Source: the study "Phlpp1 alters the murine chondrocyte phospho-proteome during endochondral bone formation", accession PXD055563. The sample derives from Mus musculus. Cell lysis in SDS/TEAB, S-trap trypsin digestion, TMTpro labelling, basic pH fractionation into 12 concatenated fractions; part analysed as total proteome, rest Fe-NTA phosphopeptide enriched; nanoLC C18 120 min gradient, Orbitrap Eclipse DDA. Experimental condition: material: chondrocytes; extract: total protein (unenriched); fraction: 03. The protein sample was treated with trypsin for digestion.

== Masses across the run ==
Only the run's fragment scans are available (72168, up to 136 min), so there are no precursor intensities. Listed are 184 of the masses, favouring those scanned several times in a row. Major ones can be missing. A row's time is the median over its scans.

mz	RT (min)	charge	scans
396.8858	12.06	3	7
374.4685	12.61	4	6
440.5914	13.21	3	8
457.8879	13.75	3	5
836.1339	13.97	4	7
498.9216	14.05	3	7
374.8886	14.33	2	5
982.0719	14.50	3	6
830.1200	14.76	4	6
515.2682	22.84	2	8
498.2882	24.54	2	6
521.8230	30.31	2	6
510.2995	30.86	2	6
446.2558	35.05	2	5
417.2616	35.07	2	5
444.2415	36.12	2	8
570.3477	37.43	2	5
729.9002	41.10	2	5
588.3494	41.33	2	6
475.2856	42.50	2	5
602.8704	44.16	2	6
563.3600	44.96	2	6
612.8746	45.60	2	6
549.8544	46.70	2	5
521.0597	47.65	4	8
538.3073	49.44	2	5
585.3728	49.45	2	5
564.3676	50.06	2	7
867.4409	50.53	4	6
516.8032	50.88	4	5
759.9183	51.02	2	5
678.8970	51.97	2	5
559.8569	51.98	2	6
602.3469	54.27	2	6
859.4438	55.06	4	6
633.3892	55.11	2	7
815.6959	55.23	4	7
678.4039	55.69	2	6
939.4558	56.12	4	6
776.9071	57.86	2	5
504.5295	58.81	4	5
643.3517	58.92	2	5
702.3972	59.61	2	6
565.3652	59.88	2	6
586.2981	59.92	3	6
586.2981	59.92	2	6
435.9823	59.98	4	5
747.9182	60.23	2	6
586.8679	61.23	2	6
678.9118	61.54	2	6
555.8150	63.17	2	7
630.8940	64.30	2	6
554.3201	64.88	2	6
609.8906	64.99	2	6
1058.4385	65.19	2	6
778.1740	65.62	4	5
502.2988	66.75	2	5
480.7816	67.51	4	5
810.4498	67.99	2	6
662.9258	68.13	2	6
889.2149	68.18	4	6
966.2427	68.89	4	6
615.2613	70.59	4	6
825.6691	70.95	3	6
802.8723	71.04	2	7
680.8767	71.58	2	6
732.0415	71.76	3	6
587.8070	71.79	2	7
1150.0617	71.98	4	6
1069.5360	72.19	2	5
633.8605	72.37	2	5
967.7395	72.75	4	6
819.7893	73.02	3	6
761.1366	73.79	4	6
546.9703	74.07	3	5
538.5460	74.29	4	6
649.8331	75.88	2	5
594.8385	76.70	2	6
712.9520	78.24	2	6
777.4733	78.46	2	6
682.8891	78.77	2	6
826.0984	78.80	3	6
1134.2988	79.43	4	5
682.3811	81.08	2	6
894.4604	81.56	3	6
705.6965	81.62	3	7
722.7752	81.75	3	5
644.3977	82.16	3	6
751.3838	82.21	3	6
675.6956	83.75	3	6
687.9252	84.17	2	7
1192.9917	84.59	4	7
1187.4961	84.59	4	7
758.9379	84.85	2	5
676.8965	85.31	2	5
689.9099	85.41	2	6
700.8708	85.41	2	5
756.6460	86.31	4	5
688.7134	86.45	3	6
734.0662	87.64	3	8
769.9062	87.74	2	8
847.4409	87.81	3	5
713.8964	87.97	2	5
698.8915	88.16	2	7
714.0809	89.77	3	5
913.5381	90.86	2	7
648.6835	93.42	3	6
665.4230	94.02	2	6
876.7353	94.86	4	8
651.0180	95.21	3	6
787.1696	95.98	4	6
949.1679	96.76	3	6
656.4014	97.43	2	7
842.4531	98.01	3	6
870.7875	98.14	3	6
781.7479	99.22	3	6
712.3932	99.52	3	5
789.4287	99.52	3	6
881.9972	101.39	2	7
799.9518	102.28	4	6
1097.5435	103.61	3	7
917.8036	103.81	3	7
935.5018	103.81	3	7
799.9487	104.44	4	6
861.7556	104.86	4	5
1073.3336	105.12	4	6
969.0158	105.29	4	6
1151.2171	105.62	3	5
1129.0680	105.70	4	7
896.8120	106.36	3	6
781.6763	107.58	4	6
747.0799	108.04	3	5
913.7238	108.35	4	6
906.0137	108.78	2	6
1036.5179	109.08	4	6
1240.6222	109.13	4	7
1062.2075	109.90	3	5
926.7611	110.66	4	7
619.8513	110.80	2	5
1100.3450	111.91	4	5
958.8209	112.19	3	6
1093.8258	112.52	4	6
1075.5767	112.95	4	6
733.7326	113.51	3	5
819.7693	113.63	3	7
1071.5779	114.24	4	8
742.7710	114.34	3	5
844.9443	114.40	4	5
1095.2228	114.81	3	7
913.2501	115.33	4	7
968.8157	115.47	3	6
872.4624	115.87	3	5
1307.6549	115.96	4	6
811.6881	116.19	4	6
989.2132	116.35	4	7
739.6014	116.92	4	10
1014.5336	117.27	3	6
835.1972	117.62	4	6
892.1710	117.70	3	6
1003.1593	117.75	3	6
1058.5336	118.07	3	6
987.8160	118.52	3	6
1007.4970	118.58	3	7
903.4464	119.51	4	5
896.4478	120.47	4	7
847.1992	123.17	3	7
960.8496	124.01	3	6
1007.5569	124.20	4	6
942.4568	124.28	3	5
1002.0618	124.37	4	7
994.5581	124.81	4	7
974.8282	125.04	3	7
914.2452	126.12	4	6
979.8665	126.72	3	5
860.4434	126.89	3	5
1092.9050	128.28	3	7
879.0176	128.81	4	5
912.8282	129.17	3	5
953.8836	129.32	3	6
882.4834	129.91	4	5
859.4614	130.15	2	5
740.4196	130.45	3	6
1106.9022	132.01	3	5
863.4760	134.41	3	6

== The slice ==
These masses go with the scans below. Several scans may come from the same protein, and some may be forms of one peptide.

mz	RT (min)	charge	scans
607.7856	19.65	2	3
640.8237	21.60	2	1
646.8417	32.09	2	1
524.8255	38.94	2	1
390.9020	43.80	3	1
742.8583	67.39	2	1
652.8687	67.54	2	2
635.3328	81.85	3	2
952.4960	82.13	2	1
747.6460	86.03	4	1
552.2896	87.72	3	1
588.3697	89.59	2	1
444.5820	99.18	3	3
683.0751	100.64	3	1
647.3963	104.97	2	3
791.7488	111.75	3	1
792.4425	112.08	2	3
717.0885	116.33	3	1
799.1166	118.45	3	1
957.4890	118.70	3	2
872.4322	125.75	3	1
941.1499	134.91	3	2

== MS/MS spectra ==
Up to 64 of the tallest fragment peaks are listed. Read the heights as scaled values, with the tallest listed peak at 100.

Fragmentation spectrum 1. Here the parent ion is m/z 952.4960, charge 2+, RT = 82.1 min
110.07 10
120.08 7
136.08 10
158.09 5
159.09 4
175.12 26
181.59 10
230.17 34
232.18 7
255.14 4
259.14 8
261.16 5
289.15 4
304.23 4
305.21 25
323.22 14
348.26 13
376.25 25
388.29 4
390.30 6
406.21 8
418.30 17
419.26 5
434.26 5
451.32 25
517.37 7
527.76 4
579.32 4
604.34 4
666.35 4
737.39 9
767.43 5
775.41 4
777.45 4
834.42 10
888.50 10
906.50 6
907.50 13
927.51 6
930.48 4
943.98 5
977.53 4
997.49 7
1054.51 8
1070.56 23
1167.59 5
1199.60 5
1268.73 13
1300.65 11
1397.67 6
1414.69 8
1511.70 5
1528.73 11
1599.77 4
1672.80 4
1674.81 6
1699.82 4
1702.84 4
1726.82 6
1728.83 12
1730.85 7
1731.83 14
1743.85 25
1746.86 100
Best candidate: (tmtpro)-ANNTEYGLASGVFTR (99%)
Peak annotations: 175.12 [y1], 579.32 [y5], 666.35 [y6], 737.39 [y7], 907.50 [y9], 1070.56 [y10], 1199.60 [y11], 1300.65 [y12], 1414.69 [y13], 1528.73 [y14], 376.25 [b1], 604.34 [b3], 834.42 [b5], 997.49 [b6], 1054.51 [b7], 1167.59 [b8], 158.09 [y1-NH3], 259.14 [y2-NH3], 406.21 [y3-NH3], 1397.67 [y13-NH3], 1511.70 [y14-NH3], 348.26 [a1], 943.98 [precursor-NH3²⁺], 120.08 [Imm-F], 136.08 [Imm-Y], 305.21 [intact tag]

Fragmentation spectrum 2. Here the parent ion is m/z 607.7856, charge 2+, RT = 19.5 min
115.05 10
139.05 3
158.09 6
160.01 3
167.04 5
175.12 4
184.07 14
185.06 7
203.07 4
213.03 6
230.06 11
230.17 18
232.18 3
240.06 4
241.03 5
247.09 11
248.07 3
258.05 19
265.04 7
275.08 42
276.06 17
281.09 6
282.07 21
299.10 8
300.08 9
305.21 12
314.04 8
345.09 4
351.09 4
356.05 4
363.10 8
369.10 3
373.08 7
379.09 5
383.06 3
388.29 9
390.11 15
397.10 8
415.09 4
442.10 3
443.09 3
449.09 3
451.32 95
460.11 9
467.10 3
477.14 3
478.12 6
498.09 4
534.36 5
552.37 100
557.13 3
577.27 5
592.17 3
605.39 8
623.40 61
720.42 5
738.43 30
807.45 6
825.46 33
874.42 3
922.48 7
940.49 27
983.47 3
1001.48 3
Best candidate: NC(cam)DSDATK(tmtpro) (99%)
Peak annotations: 451.32 [y1], 552.37 [y2], 623.40 [y3], 738.43 [y4], 825.46 [y5], 940.49 [y6], 275.08 [b2], 390.11 [b3], 477.14 [b4], 592.17 [b5], 534.36 [y2-H2O], 605.39 [y3-H2O], 720.42 [y4-H2O], 807.45 [y5-H2O], 922.48 [y6-H2O], 258.05 [b2-NH3], 373.08 [b3-NH3], 460.11 [b4-NH3], 247.09 [a2], 185.06 [internal DS-H2O], 203.07 [internal DS], 248.07 [internal C(cam)D-CO], 276.06 [internal C(cam)D], 345.09 [internal C(cam)DS-H2O], 363.10 [internal C(cam)DS], 478.12 [internal C(cam)DSD], 305.21 [intact tag]

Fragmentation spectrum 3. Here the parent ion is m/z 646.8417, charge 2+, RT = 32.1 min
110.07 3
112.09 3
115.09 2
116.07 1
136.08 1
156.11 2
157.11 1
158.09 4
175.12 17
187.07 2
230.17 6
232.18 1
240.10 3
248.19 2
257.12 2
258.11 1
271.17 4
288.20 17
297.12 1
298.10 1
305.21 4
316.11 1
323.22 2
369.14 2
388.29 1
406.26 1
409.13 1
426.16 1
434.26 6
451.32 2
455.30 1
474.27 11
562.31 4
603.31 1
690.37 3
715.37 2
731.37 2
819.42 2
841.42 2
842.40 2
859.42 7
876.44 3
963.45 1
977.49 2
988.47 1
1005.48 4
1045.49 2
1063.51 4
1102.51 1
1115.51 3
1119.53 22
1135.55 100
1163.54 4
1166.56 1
Best candidate: (tmtpro)-EQQEGELR (99%)
Peak annotations: 175.12 [y1], 288.20 [y2], 474.27 [y4], 603.31 [y5], 731.37 [y6], 859.42 [y7], 434.26 [b1], 562.31 [b2], 690.37 [b3], 819.42 [b4], 876.44 [b5], 1005.48 [b6], 157.11 [y1-H2O], 158.09 [y1-NH3], 271.17 [y2-NH3], 841.42 [y7-H2O], 842.40 [y7-NH3], 406.26 [a1], 977.49 [a6], 298.10 [internal EGE-H2O], 316.11 [internal EGE], 112.09 [Imm-R-NH3], 305.21 [intact tag]

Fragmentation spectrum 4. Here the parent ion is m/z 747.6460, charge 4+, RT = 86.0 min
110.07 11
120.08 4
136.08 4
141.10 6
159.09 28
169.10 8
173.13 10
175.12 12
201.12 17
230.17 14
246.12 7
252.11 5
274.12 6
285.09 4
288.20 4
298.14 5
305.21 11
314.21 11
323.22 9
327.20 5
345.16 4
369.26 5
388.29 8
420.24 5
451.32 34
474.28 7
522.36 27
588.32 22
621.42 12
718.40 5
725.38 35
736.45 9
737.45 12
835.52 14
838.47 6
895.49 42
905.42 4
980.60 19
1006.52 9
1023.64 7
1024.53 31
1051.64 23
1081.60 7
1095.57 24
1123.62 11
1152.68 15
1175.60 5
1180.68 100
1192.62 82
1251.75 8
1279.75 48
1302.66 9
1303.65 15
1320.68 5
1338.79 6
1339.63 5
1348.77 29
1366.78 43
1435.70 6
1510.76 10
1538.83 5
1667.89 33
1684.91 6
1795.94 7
Best candidate: (tmtpro)-K(tmtpro)ENAEVSWDQPAEGLHNWIR (99%)
Peak annotations: 175.12 [y1], 288.20 [y2], 474.28 [y3], 588.32 [y4], 725.38 [y5], 838.47 [y6], 895.49 [y7], 1024.53 [y8], 1095.57 [y9], 1192.62 [y10], 1320.68 [y11], 1435.70 [y12], 369.26 [b1²⁺], 980.60 [b3], 1051.64 [b4], 1180.68 [b5], 1279.75 [b6], 1366.78 [b7], 1667.89 [b9], 1795.94 [b10], 1006.52 [y8-H2O], 1175.60 [y10-NH3], 1302.66 [y11-H2O], 1303.65 [y11-NH3], 1348.77 [b7-H2O], 1023.64 [a4], 1152.68 [a5], 1251.75 [a6], 1338.79 [a7], 141.10 [internal PA-CO], 169.10 [internal PA], 246.12 [internal SW-CO], 252.11 [internal HN], 274.12 [internal SW], 298.14 [internal PAE], 110.07 [Imm-H], 159.09 [Imm-W], 305.21 [intact tag]

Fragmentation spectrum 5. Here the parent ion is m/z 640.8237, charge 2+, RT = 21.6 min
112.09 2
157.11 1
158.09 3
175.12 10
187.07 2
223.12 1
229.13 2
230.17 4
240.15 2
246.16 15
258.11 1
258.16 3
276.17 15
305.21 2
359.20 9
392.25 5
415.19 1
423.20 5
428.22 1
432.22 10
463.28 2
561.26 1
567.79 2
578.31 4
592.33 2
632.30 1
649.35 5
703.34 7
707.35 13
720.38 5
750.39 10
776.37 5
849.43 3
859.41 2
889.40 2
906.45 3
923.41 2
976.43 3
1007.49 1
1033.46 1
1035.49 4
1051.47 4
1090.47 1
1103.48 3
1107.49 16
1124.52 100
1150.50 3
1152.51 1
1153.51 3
Best candidate: (tmtpro)-SGEAAEGEAR (99%)
Peak annotations: 175.12 [y1], 246.16 [y2], 432.22 [y4], 561.26 [y5], 632.30 [y6], 703.34 [y7], 889.40 [y9], 392.25 [b1], 578.31 [b3], 649.35 [b4], 720.38 [b5], 849.43 [b6], 906.45 [b7], 1035.49 [b8], 157.11 [y1-H2O], 158.09 [y1-NH3], 229.13 [y2-NH3], 415.19 [y4-NH3], 1007.49 [a8], 258.11 [internal GEA], 112.09 [Imm-R-NH3], 305.21 [intact tag]

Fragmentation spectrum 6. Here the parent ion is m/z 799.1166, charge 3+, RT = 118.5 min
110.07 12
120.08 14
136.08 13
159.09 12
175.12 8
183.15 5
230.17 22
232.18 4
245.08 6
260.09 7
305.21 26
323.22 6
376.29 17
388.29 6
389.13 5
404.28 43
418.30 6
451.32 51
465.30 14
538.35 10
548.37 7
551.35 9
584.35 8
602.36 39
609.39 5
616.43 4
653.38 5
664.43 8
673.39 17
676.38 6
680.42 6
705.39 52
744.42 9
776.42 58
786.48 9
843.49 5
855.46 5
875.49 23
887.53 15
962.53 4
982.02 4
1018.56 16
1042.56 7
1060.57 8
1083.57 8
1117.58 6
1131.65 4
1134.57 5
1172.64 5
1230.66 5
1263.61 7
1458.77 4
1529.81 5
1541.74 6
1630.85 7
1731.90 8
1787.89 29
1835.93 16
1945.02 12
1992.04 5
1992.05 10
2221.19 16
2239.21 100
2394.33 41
Best candidate: (tmtpro)-VFLTTAEVISQQVSDK(tmtpro) with a sodium ion in place of a proton (+21.982 Da) (unlocalised) (90%)
Peak annotations: 451.32 [y1], 1117.58 [y7], 1230.66 [y8], 1458.77 [y10], 1529.81 [y11], 1630.85 [y12], 1731.90 [y13], 1992.05 [y15], 404.28 [b1], 551.35 [b2], 664.43 [b3], 1945.02 [b15], 376.29 [a1], 120.08 [Imm-F], 305.21 [intact tag]

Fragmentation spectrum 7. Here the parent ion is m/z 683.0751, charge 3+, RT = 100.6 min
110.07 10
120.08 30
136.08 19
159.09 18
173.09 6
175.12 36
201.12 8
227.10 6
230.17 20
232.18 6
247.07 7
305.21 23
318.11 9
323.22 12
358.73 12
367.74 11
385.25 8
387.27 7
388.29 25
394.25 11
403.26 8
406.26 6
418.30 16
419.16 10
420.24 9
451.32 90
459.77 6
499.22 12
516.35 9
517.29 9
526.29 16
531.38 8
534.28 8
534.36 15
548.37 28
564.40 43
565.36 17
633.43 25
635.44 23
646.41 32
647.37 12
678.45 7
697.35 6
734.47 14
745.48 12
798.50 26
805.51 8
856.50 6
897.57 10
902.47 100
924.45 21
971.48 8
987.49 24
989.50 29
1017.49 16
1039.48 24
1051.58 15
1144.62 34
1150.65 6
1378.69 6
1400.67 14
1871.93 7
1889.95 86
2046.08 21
Best candidate: K(tmtpro)TVTAMDVVYALK(tmtpro) (95%); or (tmtpro)-KTVTAMDVVYALK(tmtpro) (5%)
Peak annotations, assuming the first: 451.32 [y1], 564.40 [y2], 635.44 [y3], 798.50 [y4], 897.57 [y5], 534.36 [b2], 633.43 [b3], 734.47 [b4], 367.74 [b4²⁺], 805.51 [b5], 403.26 [b5²⁺], 1051.58 [b7], 526.29 [b7²⁺], 1150.65 [b8], 516.35 [b2-H2O], 358.73 [b4-H2O²⁺], 394.25 [b5-H2O²⁺], 459.77 [b6-H2O²⁺], 517.29 [b7-H2O²⁺], 318.11 [internal AMD], 419.16 [internal TAMD], 136.08 [Imm-Y], 305.21 [intact tag]

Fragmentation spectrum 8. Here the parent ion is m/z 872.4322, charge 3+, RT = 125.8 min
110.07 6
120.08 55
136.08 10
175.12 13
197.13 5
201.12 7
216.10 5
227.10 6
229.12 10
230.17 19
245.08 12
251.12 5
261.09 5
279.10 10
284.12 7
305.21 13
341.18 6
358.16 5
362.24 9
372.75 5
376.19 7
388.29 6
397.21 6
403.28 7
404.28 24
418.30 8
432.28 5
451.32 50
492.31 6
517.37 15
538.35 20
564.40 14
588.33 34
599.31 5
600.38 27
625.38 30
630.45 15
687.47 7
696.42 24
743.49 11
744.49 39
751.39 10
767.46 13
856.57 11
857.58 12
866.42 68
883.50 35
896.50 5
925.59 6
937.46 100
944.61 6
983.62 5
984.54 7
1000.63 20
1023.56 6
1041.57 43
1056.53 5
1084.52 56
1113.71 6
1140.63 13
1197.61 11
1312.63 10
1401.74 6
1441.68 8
Best candidate: (tmtpro)-GPEYDAFLDEFMEAASSK(tmtpro) (99%)
Peak annotations: 451.32 [y1], 538.35 [y2], 625.38 [y3], 696.42 [y4], 767.46 [y5], 896.50 [y6], 362.24 [b1], 588.33 [b3], 751.39 [b4], 866.42 [b5], 937.46 [b6], 1084.52 [b7], 1197.61 [b8], 1312.63 [b9], 1441.68 [b10], 1056.53 [a7], 201.12 [internal LD-CO], 227.10 [internal PE], 229.12 [internal LD], 245.08 [internal DE], 261.09 [internal ME], 279.10 [internal YD], 358.16 [internal LDE], 376.19 [internal FLD], 120.08 [Imm-F], 136.08 [Imm-Y], 305.21 [intact tag]

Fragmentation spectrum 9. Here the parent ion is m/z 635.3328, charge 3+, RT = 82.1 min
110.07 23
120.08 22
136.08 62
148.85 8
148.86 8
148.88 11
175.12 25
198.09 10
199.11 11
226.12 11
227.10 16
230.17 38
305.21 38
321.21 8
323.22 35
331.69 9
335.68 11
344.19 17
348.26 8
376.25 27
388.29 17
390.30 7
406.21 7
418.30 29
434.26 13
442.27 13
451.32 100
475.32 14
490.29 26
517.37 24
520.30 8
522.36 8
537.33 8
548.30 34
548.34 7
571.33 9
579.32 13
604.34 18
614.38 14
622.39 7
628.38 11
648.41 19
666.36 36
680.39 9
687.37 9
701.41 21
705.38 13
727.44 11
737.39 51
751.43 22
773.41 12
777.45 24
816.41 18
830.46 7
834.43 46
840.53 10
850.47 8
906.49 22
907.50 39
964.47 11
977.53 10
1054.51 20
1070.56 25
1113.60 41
Same neutral mass as scan 1, in a different charge state and at about the same time. The peaks in common include scan 1's b5, b7, y1, y5, y6, y7, y9 and y10.
Best candidate: (tmtpro)-ANNTEYGLASGVFTR (99%)
Peak annotations: 175.12 [y1], 579.32 [y5], 666.36 [y6], 737.39 [y7], 850.47 [y8], 907.50 [y9], 1070.56 [y10], 376.25 [b1], 490.29 [b2], 604.34 [b3], 705.38 [b4], 834.43 [b5], 1054.51 [b7], 406.21 [y3-NH3], 687.37 [b4-H2O], 816.41 [b5-H2O], 348.26 [a1], 120.08 [Imm-F], 136.08 [Imm-Y], 305.21 [intact tag]

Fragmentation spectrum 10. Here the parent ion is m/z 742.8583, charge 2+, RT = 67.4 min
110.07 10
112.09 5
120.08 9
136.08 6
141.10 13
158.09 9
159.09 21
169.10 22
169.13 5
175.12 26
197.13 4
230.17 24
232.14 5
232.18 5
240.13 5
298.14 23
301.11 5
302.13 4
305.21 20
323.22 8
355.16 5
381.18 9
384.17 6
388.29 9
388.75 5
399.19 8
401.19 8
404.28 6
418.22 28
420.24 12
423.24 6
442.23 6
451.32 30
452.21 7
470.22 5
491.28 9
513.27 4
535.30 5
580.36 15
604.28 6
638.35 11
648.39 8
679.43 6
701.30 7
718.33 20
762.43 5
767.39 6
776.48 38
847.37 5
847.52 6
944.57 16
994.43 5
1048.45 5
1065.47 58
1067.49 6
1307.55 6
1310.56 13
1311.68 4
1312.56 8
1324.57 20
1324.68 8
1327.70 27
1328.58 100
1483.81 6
Best candidate: (tmtpro)-DAFENGEWGR (99%)
Peak annotations: 175.12 [y1], 232.14 [y2], 418.22 [y3], 604.28 [y5], 718.33 [y6], 847.37 [y7], 994.43 [y8], 1065.47 [y9], 420.24 [b1], 491.28 [b2], 638.35 [b3], 767.39 [b4], 1067.49 [b7], 158.09 [y1-NH3], 401.19 [y3-NH3], 701.30 [y6-NH3], 1048.45 [y9-NH3], 301.11 [internal ENG], 112.09 [Imm-R-NH3], 120.08 [Imm-F], 159.09 [Imm-W], 305.21 [intact tag]
Probable second peptide in the scan: (tmtpro)-TELNTAADSDQPLDK(tmtpro), 3+, precursor 742.73. Ions: 451.32 [y1], 535.30 [b2], 648.39 [b3], 679.43 [y3], 762.43 [b4], 776.48 [y4]

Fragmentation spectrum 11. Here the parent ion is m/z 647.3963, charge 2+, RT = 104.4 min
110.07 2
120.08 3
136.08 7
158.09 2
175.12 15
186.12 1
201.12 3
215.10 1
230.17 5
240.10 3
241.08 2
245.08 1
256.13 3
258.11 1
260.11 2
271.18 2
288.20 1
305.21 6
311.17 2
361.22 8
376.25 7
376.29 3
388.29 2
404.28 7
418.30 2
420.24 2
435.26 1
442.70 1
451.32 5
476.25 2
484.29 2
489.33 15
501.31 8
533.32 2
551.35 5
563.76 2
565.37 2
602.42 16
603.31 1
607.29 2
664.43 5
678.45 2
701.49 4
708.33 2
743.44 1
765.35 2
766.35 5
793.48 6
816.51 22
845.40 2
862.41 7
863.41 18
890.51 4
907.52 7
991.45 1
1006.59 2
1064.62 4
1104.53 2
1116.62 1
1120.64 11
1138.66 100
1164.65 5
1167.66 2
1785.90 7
Best candidate: (tmtpro)-VFLENVIR (99%)
Peak annotations: 175.12 [y1], 288.20 [y2], 501.31 [y4], 743.44 [y6], 890.51 [y7], 404.28 [b1], 551.35 [b2], 664.43 [b3], 793.48 [b4], 907.52 [b5], 1006.59 [b6], 158.09 [y1-NH3], 271.18 [y2-NH3], 484.29 [y4-NH3], 376.29 [a1], 120.08 [Imm-F], 305.21 [intact tag]

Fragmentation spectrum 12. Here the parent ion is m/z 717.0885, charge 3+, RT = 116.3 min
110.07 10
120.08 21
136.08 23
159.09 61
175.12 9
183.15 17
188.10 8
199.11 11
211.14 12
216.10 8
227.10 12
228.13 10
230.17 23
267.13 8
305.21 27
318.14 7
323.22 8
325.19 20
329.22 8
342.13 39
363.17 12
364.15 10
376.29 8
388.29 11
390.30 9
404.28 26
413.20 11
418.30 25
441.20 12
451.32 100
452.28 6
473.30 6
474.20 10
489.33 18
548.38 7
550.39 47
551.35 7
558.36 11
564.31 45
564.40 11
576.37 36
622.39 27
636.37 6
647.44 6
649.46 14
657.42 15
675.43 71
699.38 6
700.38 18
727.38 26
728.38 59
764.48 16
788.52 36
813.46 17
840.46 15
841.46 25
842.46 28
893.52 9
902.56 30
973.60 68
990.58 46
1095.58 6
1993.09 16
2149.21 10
Best candidate: (tmtpro)-IASVLNAWPEDVVK(tmtpro) (99%)
Peak annotations: 451.32 [y1], 550.39 [y2], 649.46 [y3], 764.48 [y4], 893.52 [y5], 990.58 [y6], 418.30 [b1], 489.33 [b2], 576.37 [b3], 675.43 [b4], 788.52 [b5], 902.56 [b6], 973.60 [b7], 558.36 [b3-H2O], 657.42 [b4-H2O], 390.30 [a1], 548.38 [a3], 647.44 [a4], 199.11 [internal PE-CO], 227.10 [internal PE], 228.13 [internal LN], 342.13 [internal PED], 441.20 [internal PEDV], 159.09 [Imm-W], 305.21 [intact tag]

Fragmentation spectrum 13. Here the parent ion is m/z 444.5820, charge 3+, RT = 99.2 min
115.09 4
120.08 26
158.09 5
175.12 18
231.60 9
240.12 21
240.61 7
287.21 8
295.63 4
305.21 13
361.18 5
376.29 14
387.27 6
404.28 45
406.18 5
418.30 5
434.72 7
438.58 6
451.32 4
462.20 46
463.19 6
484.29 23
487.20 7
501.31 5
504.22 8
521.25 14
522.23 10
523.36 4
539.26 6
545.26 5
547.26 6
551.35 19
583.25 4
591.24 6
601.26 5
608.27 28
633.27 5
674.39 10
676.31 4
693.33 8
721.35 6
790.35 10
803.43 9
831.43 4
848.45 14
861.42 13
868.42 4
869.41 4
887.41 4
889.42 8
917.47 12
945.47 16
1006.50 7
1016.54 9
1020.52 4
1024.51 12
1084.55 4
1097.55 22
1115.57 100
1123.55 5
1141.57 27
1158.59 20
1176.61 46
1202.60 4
Against scan 11, the neutral mass is about 37.95 Da heavier. Shared peaks include scan 11's b1, b2, y1 and y4. Shifted by that mass: that scan's b4 to 831.43, b5 to 945.47.
Best candidate: (tmtpro)-VFLENVIR and a calcium ion in place of two protons (+37.947 Da), position not fixed by the fragments (90%)
Peak annotations: 175.12 [y1], 387.27 [y3], 501.31 [y4], 404.28 [b1], 551.35 [b2], 831.43 [b4], 945.47 [b5], 158.09 [y1-NH3], 484.29 [y4-NH3], 376.29 [a1], 523.36 [a2], 803.43 [a4], 917.47 [a5], 438.58 [precursor-H2O³⁺], 120.08 [Imm-F], 305.21 [intact tag]

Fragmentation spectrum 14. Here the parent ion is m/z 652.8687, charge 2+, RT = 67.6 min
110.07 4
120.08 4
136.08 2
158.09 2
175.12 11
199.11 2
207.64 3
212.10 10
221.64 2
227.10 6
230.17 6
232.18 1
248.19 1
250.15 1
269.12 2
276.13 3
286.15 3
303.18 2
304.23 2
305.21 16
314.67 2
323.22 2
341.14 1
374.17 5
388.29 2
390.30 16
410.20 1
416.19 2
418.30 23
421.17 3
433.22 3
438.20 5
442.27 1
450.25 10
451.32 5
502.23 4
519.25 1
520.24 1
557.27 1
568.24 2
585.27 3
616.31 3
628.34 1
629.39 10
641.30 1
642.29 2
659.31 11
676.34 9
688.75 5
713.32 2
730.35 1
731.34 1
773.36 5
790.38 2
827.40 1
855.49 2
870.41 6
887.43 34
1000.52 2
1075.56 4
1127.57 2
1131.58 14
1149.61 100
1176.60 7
Best candidate: (tmtpro)-IPNPEFQR (99%)
Peak annotations: 175.12 [y1], 303.18 [y2], 450.25 [y3], 676.34 [y5], 790.38 [y6], 887.43 [y7], 418.30 [b1], 629.39 [b3], 855.49 [b5], 158.09 [y1-NH3], 286.15 [y2-NH3], 433.22 [y3-NH3], 659.31 [y5-NH3], 773.36 [y6-NH3], 870.41 [y7-NH3], 390.30 [a1], 341.14 [internal NPE], 374.17 [internal PEF], 438.20 [internal PNPE], 502.23 [internal PEFQ], 585.27 [internal PNPEF], 713.32 [internal PNPEFQ], 120.08 [Imm-F], 305.21 [intact tag]

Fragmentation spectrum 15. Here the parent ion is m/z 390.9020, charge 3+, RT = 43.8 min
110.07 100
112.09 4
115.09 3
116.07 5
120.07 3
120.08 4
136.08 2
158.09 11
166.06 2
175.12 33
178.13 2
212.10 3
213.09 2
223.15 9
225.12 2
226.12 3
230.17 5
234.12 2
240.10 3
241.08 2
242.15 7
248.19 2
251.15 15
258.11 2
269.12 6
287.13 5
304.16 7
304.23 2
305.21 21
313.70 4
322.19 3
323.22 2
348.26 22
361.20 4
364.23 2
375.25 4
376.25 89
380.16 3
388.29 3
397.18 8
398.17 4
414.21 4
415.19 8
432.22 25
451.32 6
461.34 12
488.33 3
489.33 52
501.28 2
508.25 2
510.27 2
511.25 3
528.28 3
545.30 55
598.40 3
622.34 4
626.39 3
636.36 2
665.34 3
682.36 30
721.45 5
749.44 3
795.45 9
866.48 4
Best candidate: (tmtpro)-ALHLQER (95%)
Peak annotations: 175.12 [y1], 304.16 [y2], 432.22 [y3], 545.30 [y4], 682.36 [y5], 795.45 [y6], 376.25 [b1], 489.33 [b2], 626.39 [b3], 313.70 [b3²⁺], 158.09 [y1-NH3], 287.13 [y2-NH3], 414.21 [y3-H2O], 415.19 [y3-NH3], 528.28 [y4-NH3], 665.34 [y5-NH3], 348.26 [a1], 461.34 [a2], 598.40 [a3], 223.15 [internal LH-CO], 240.10 [internal QE-H2O], 242.15 [internal LQ], 251.15 [internal LH], 258.11 [internal QE], 364.23 [internal LHL], 508.25 [internal HLQE], 110.07 [Imm-H], 112.09 [Imm-R-NH3], 305.21 [intact tag]

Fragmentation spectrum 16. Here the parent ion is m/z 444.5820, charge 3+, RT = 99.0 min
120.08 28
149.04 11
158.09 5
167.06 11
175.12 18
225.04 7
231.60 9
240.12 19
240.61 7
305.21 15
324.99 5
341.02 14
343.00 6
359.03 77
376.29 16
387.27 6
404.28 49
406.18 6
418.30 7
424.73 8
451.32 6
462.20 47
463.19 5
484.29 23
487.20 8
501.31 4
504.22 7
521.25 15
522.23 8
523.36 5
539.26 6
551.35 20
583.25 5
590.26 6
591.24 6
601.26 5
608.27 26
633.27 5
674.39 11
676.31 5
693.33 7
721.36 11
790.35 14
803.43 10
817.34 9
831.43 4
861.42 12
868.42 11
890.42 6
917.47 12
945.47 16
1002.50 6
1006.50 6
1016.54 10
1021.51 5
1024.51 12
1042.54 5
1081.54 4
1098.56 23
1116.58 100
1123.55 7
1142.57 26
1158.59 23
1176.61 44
The same precursor as scan 13 and at about the same time. The peaks in common include scan 13's b1, b2, b4, b5, y1, y3 and y4.
Best candidate: (tmtpro)-VFLENVIR, carrying a calcium ion in place of two protons (+37.947 Da) at an undetermined site (90%)
Peak annotations: 175.12 [y1], 387.27 [y3], 501.31 [y4], 404.28 [b1], 551.35 [b2], 831.43 [b4], 945.47 [b5], 158.09 [y1-NH3], 484.29 [y4-NH3], 376.29 [a1], 523.36 [a2], 803.43 [a4], 917.47 [a5], 120.08 [Imm-F], 305.21 [intact tag]

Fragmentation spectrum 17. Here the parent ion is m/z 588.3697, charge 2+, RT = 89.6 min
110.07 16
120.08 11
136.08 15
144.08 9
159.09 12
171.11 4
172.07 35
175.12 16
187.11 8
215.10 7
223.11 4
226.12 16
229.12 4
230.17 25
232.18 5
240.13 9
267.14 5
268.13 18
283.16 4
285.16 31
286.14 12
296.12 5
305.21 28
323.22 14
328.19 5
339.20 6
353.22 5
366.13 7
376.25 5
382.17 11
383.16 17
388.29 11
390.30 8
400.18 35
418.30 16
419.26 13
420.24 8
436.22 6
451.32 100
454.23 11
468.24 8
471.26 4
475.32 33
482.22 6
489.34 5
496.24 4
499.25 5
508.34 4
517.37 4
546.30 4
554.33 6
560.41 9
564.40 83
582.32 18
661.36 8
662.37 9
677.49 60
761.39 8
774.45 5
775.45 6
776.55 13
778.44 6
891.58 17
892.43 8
Best candidate: NGLDVLLK(tmtpro) (99%)
Peak annotations: 451.32 [y1], 564.40 [y2], 677.49 [y3], 776.55 [y4], 891.58 [y5], 172.07 [b2], 285.16 [b3], 400.18 [b4], 499.25 [b5], 267.14 [b3-H2O], 268.13 [b3-NH3], 382.17 [b4-H2O], 383.16 [b4-NH3], 482.22 [b5-NH3], 144.08 [a2], 471.26 [a5], 171.11 [internal GL], 187.11 [internal DV-CO], 215.10 [internal DV], 229.12 [internal LD], 286.14 [internal GLD], 328.19 [internal LDV], 305.21 [intact tag]

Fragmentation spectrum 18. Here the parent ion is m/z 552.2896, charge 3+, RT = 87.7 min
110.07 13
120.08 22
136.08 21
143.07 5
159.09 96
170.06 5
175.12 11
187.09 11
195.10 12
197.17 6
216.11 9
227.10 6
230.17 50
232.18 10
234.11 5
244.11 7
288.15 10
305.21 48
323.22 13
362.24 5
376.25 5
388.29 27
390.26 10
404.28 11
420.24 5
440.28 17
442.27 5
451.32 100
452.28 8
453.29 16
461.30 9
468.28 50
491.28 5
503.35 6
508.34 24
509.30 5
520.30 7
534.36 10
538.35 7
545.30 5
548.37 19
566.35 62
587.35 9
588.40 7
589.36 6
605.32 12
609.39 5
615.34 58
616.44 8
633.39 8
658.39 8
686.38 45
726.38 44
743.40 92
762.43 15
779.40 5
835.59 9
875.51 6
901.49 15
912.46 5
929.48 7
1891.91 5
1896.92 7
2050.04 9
Best candidate: (tmtpro)-YFAGWC(cam)DK(tmtpro) (99%)
Peak annotations: 451.32 [y1], 566.35 [y2], 726.38 [y3], 912.46 [y4], 468.28 [b1], 615.34 [b2], 686.38 [b3], 743.40 [b4], 929.48 [b5], 440.28 [a1], 587.35 [a2], 658.39 [a3], 901.49 [a5], 216.11 [internal GW-CO], 244.11 [internal GW], 120.08 [Imm-F], 136.08 [Imm-Y], 159.09 [Imm-W], 305.21 [intact tag]

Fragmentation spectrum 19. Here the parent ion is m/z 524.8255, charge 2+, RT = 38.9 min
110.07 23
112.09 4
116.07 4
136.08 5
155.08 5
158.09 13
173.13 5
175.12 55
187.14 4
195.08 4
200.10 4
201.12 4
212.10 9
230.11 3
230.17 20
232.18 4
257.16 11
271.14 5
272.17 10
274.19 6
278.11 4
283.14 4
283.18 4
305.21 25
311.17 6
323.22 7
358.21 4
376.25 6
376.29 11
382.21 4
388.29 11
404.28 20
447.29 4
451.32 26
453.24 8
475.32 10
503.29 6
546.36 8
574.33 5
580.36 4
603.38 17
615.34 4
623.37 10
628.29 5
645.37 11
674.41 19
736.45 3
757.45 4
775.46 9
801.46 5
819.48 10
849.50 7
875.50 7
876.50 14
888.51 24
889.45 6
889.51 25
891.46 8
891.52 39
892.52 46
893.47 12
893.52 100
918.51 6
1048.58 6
Best candidate: (tmtpro)-VAAGATVR (99%)
Peak annotations: 175.12 [y1], 274.19 [y2], 503.29 [y5], 574.33 [y6], 645.37 [y7], 404.28 [b1], 475.32 [b2], 546.36 [b3], 603.38 [b4], 674.41 [b5], 775.46 [b6], 158.09 [y1-NH3], 257.16 [y2-NH3], 358.21 [y3-NH3], 757.45 [b6-H2O], 376.29 [a1], 200.10 [internal AAG], 212.10 [internal GAT-H2O], 230.11 [internal GAT], 271.14 [internal AAGA], 112.09 [Imm-R-NH3], 305.21 [intact tag]

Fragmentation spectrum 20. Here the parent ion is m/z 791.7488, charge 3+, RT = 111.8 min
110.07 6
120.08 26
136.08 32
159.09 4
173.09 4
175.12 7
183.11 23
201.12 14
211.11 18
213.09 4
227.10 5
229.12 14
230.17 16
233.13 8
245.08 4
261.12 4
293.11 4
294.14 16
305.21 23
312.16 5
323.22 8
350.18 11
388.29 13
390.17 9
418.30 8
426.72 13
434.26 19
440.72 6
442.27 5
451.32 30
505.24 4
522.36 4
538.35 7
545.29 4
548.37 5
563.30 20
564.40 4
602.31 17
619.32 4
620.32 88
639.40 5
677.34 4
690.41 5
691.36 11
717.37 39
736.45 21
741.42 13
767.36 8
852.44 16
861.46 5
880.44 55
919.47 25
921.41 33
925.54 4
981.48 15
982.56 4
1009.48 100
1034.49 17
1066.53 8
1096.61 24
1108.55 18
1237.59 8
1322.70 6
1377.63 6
Best candidate: (tmtpro)-NEEEDIVEDLFPTSK(tmtpro) (95%)
Peak annotations: 451.32 [y1], 538.35 [y2], 639.40 [y3], 736.45 [y4], 677.34 [b3], 921.41 [b5], 1034.49 [b6], 1377.63 [b9], 1322.70 [y9-NH3], 120.08 [Imm-F], 305.21 [intact tag]

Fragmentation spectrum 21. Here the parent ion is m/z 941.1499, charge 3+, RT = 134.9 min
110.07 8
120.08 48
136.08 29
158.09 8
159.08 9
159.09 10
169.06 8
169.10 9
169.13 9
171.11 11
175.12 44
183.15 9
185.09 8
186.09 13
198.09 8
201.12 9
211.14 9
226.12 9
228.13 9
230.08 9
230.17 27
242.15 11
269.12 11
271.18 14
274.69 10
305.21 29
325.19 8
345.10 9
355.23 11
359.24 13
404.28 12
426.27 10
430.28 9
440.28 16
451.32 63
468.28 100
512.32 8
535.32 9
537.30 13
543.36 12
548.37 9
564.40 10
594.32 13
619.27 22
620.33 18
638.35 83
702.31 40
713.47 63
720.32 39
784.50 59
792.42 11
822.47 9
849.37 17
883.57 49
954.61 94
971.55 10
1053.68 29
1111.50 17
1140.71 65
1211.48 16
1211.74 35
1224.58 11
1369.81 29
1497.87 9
Best candidate: (tmtpro)-YC(triox)TFNDDIQGTASVAVAGLLAALR (90%)
Peak annotations: 175.12 [y1], 359.24 [y3], 430.28 [y4], 543.36 [y5], 713.47 [y7], 784.50 [y8], 883.57 [y9], 954.61 [y10], 1053.68 [y11], 1140.71 [y12], 1211.74 [y13], 1369.81 [y15], 1497.87 [y16], 468.28 [b1], 619.27 [b2], 720.32 [b3], 1211.48 [b7], 158.09 [y1-NH3], 271.18 [y2-NH3], 702.31 [b3-H2O], 849.37 [b4-H2O], 440.28 [a1], 159.08 [internal GT], 171.11 [internal VA], 186.09 [internal QG], 228.13 [internal VAG], 230.08 [internal ND], 242.15 [internal IQ], 345.10 [internal NDD], 355.23 [internal AGLL], 120.08 [Imm-F], 136.08 [Imm-Y], 305.21 [intact tag]

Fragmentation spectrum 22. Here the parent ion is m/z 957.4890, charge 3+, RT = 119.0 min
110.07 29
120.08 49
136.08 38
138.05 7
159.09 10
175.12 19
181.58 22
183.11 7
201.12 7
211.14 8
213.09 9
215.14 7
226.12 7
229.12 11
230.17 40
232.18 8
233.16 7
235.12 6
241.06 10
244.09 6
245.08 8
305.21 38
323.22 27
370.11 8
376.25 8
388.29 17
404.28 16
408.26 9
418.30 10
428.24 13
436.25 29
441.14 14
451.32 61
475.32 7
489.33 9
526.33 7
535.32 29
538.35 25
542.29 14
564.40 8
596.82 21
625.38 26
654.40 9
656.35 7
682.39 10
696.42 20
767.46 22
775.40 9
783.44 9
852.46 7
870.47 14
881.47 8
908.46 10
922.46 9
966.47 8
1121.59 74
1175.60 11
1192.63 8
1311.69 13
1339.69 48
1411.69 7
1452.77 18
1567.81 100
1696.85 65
Relative to scan 8, the neutral mass is about 255.17 Da heavier. Recurring here: scan 8's y1, y2, y3, y4 and y5. Moved by the same mass: that scan's b5 to 1121.59 (b7 here), b6 to 1192.63 (b8 here), b7 to 1339.69 (b9 here), b8 to 1452.77 (b10 here), b9 to 1567.81 (b11 here).
Best candidate: (tmtpro)-VRGPEYDAFLDEFMEAASSK(tmtpro) (99%)
Peak annotations: 451.32 [y1], 538.35 [y2], 625.38 [y3], 696.42 [y4], 767.46 [y5], 404.28 [b1], 1121.59 [b7], 1192.63 [b8], 596.82 [b8²⁺], 1339.69 [b9], 1452.77 [b10], 1567.81 [b11], 1696.85 [b12], 922.46 [b13²⁺], 1175.60 [b8-NH3], 775.40 [b11-H2O²⁺], 1311.69 [a9], 201.12 [internal LD-CO], 229.12 [internal LD], 245.08 [internal DE], 120.08 [Imm-F], 136.08 [Imm-Y], 305.21 [intact tag]

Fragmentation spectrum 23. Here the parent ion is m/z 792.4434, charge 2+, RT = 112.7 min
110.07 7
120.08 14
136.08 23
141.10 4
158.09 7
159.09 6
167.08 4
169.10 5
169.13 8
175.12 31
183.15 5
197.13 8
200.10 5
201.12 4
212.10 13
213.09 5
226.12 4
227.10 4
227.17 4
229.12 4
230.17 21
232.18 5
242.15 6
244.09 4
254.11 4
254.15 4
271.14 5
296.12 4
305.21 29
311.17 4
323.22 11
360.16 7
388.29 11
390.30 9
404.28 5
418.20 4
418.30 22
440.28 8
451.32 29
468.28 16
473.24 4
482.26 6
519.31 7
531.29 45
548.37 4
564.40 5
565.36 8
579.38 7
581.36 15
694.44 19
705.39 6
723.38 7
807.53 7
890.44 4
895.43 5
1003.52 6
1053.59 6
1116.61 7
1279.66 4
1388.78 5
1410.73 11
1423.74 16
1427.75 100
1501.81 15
Best candidate: (tmtpro)-YLLLMDLQDR (99%)
Peak annotations: 175.12 [y1], 418.20 [y3], 531.29 [y4], 890.44 [y7], 1003.52 [y8], 1116.61 [y9], 468.28 [b1], 581.36 [b2], 694.44 [b3], 807.53 [b4], 1053.59 [b6], 158.09 [y1-NH3], 440.28 [a1], 360.16 [internal LMD], 473.24 [internal LLMD], 136.08 [Imm-Y], 305.21 [intact tag]

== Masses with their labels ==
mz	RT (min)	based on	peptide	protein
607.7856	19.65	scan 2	NC(cam)DSDATK(tmtpro)	Wars1
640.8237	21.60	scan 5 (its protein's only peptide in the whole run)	(tmtpro)-SGEAAEGEAR	Cbx4 (rests on one peptide)
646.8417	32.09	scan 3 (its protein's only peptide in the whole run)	(tmtpro)-EQQEGELR	Atp10a (rests on one peptide)
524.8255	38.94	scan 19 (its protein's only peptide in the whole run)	(tmtpro)-VAAGATVR	Ctdp1 (rests on one peptide)
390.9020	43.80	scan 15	(tmtpro)-ALHLQER	Xrcc5 (or a close relative)
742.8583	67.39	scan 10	(tmtpro)-DAFENGEWGR	Aldh1l2
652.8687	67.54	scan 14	(tmtpro)-IPNPEFQR	Xrcc5
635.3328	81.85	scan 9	(tmtpro)-ANNTEYGLASGVFTR	Aldh1l2
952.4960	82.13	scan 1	(tmtpro)-ANNTEYGLASGVFTR	Aldh1l2
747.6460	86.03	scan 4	(tmtpro)-K(tmtpro)ENAEVSWDQPAEGLHNWIR	Aldh1l2
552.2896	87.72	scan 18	(tmtpro)-YFAGWC(cam)DK(tmtpro)	Aldh1l2 (or a close relative)
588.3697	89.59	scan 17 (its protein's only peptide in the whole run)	NGLDVLLK(tmtpro)	Slc25a11 (rests on one peptide)
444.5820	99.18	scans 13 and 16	(tmtpro)-VFLENVIR plus a calcium ion in place of two protons (+37.947 Da), site not determined	H4c1
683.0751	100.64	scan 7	K(tmtpro)TVTAMDVVYALK(tmtpro) (site uncertain)	H4c1
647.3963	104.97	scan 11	(tmtpro)-VFLENVIR	H4c1
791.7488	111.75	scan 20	(tmtpro)-NEEEDIVEDLFPTSK(tmtpro)	Xrcc5
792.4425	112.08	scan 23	(tmtpro)-YLLLMDLQDR	Me1
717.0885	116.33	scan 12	(tmtpro)-IASVLNAWPEDVVK(tmtpro)	Me1
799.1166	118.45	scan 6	(tmtpro)-VFLTTAEVISQQVSDK(tmtpro) plus a sodium ion in place of a proton (+21.982 Da), site not determined	Me1
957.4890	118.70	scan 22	(tmtpro)-VRGPEYDAFLDEFMEAASSK(tmtpro)	Me1
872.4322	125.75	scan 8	(tmtpro)-GPEYDAFLDEFMEAASSK(tmtpro)	Me1
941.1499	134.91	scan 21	(tmtpro)-YC(triox)TFNDDIQGTASVAVAGLLAALR	Me1

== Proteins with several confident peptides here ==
- Scans 1, 4, 9, 10 and 18: 4 peptides of Mitochondrial 10-formyltetrahydrofolate dehydrogenase (Aldh1l2, Q8K009). These scans cover residues 228-247, 491-500, 553-560 and 848-862 of its 923 residues. 1 of the peptides could also come from a close relative.
- Scans 6, 8, 12, 21, 22 and 23: 6 peptides of NADP-dependent malic enzyme (Me1, P06801). These scans cover residues 72-81, 133-146, 216-235, 263-286 and 477-492 of its 572 residues.
- Scans 7, 11, 13 and 16: 2 peptides of Histone H4 (H4c1, P62806). These scans cover residues 61-68 and 80-92 of its 103 residues.
- Scans 14, 15 and 20: 3 peptides of X-ray repair cross-complementing protein 5 (Xrcc5, P27641). These scans cover residues 467-489 and 498-504 of its 732 residues. 1 of the peptides could also come from a close relative.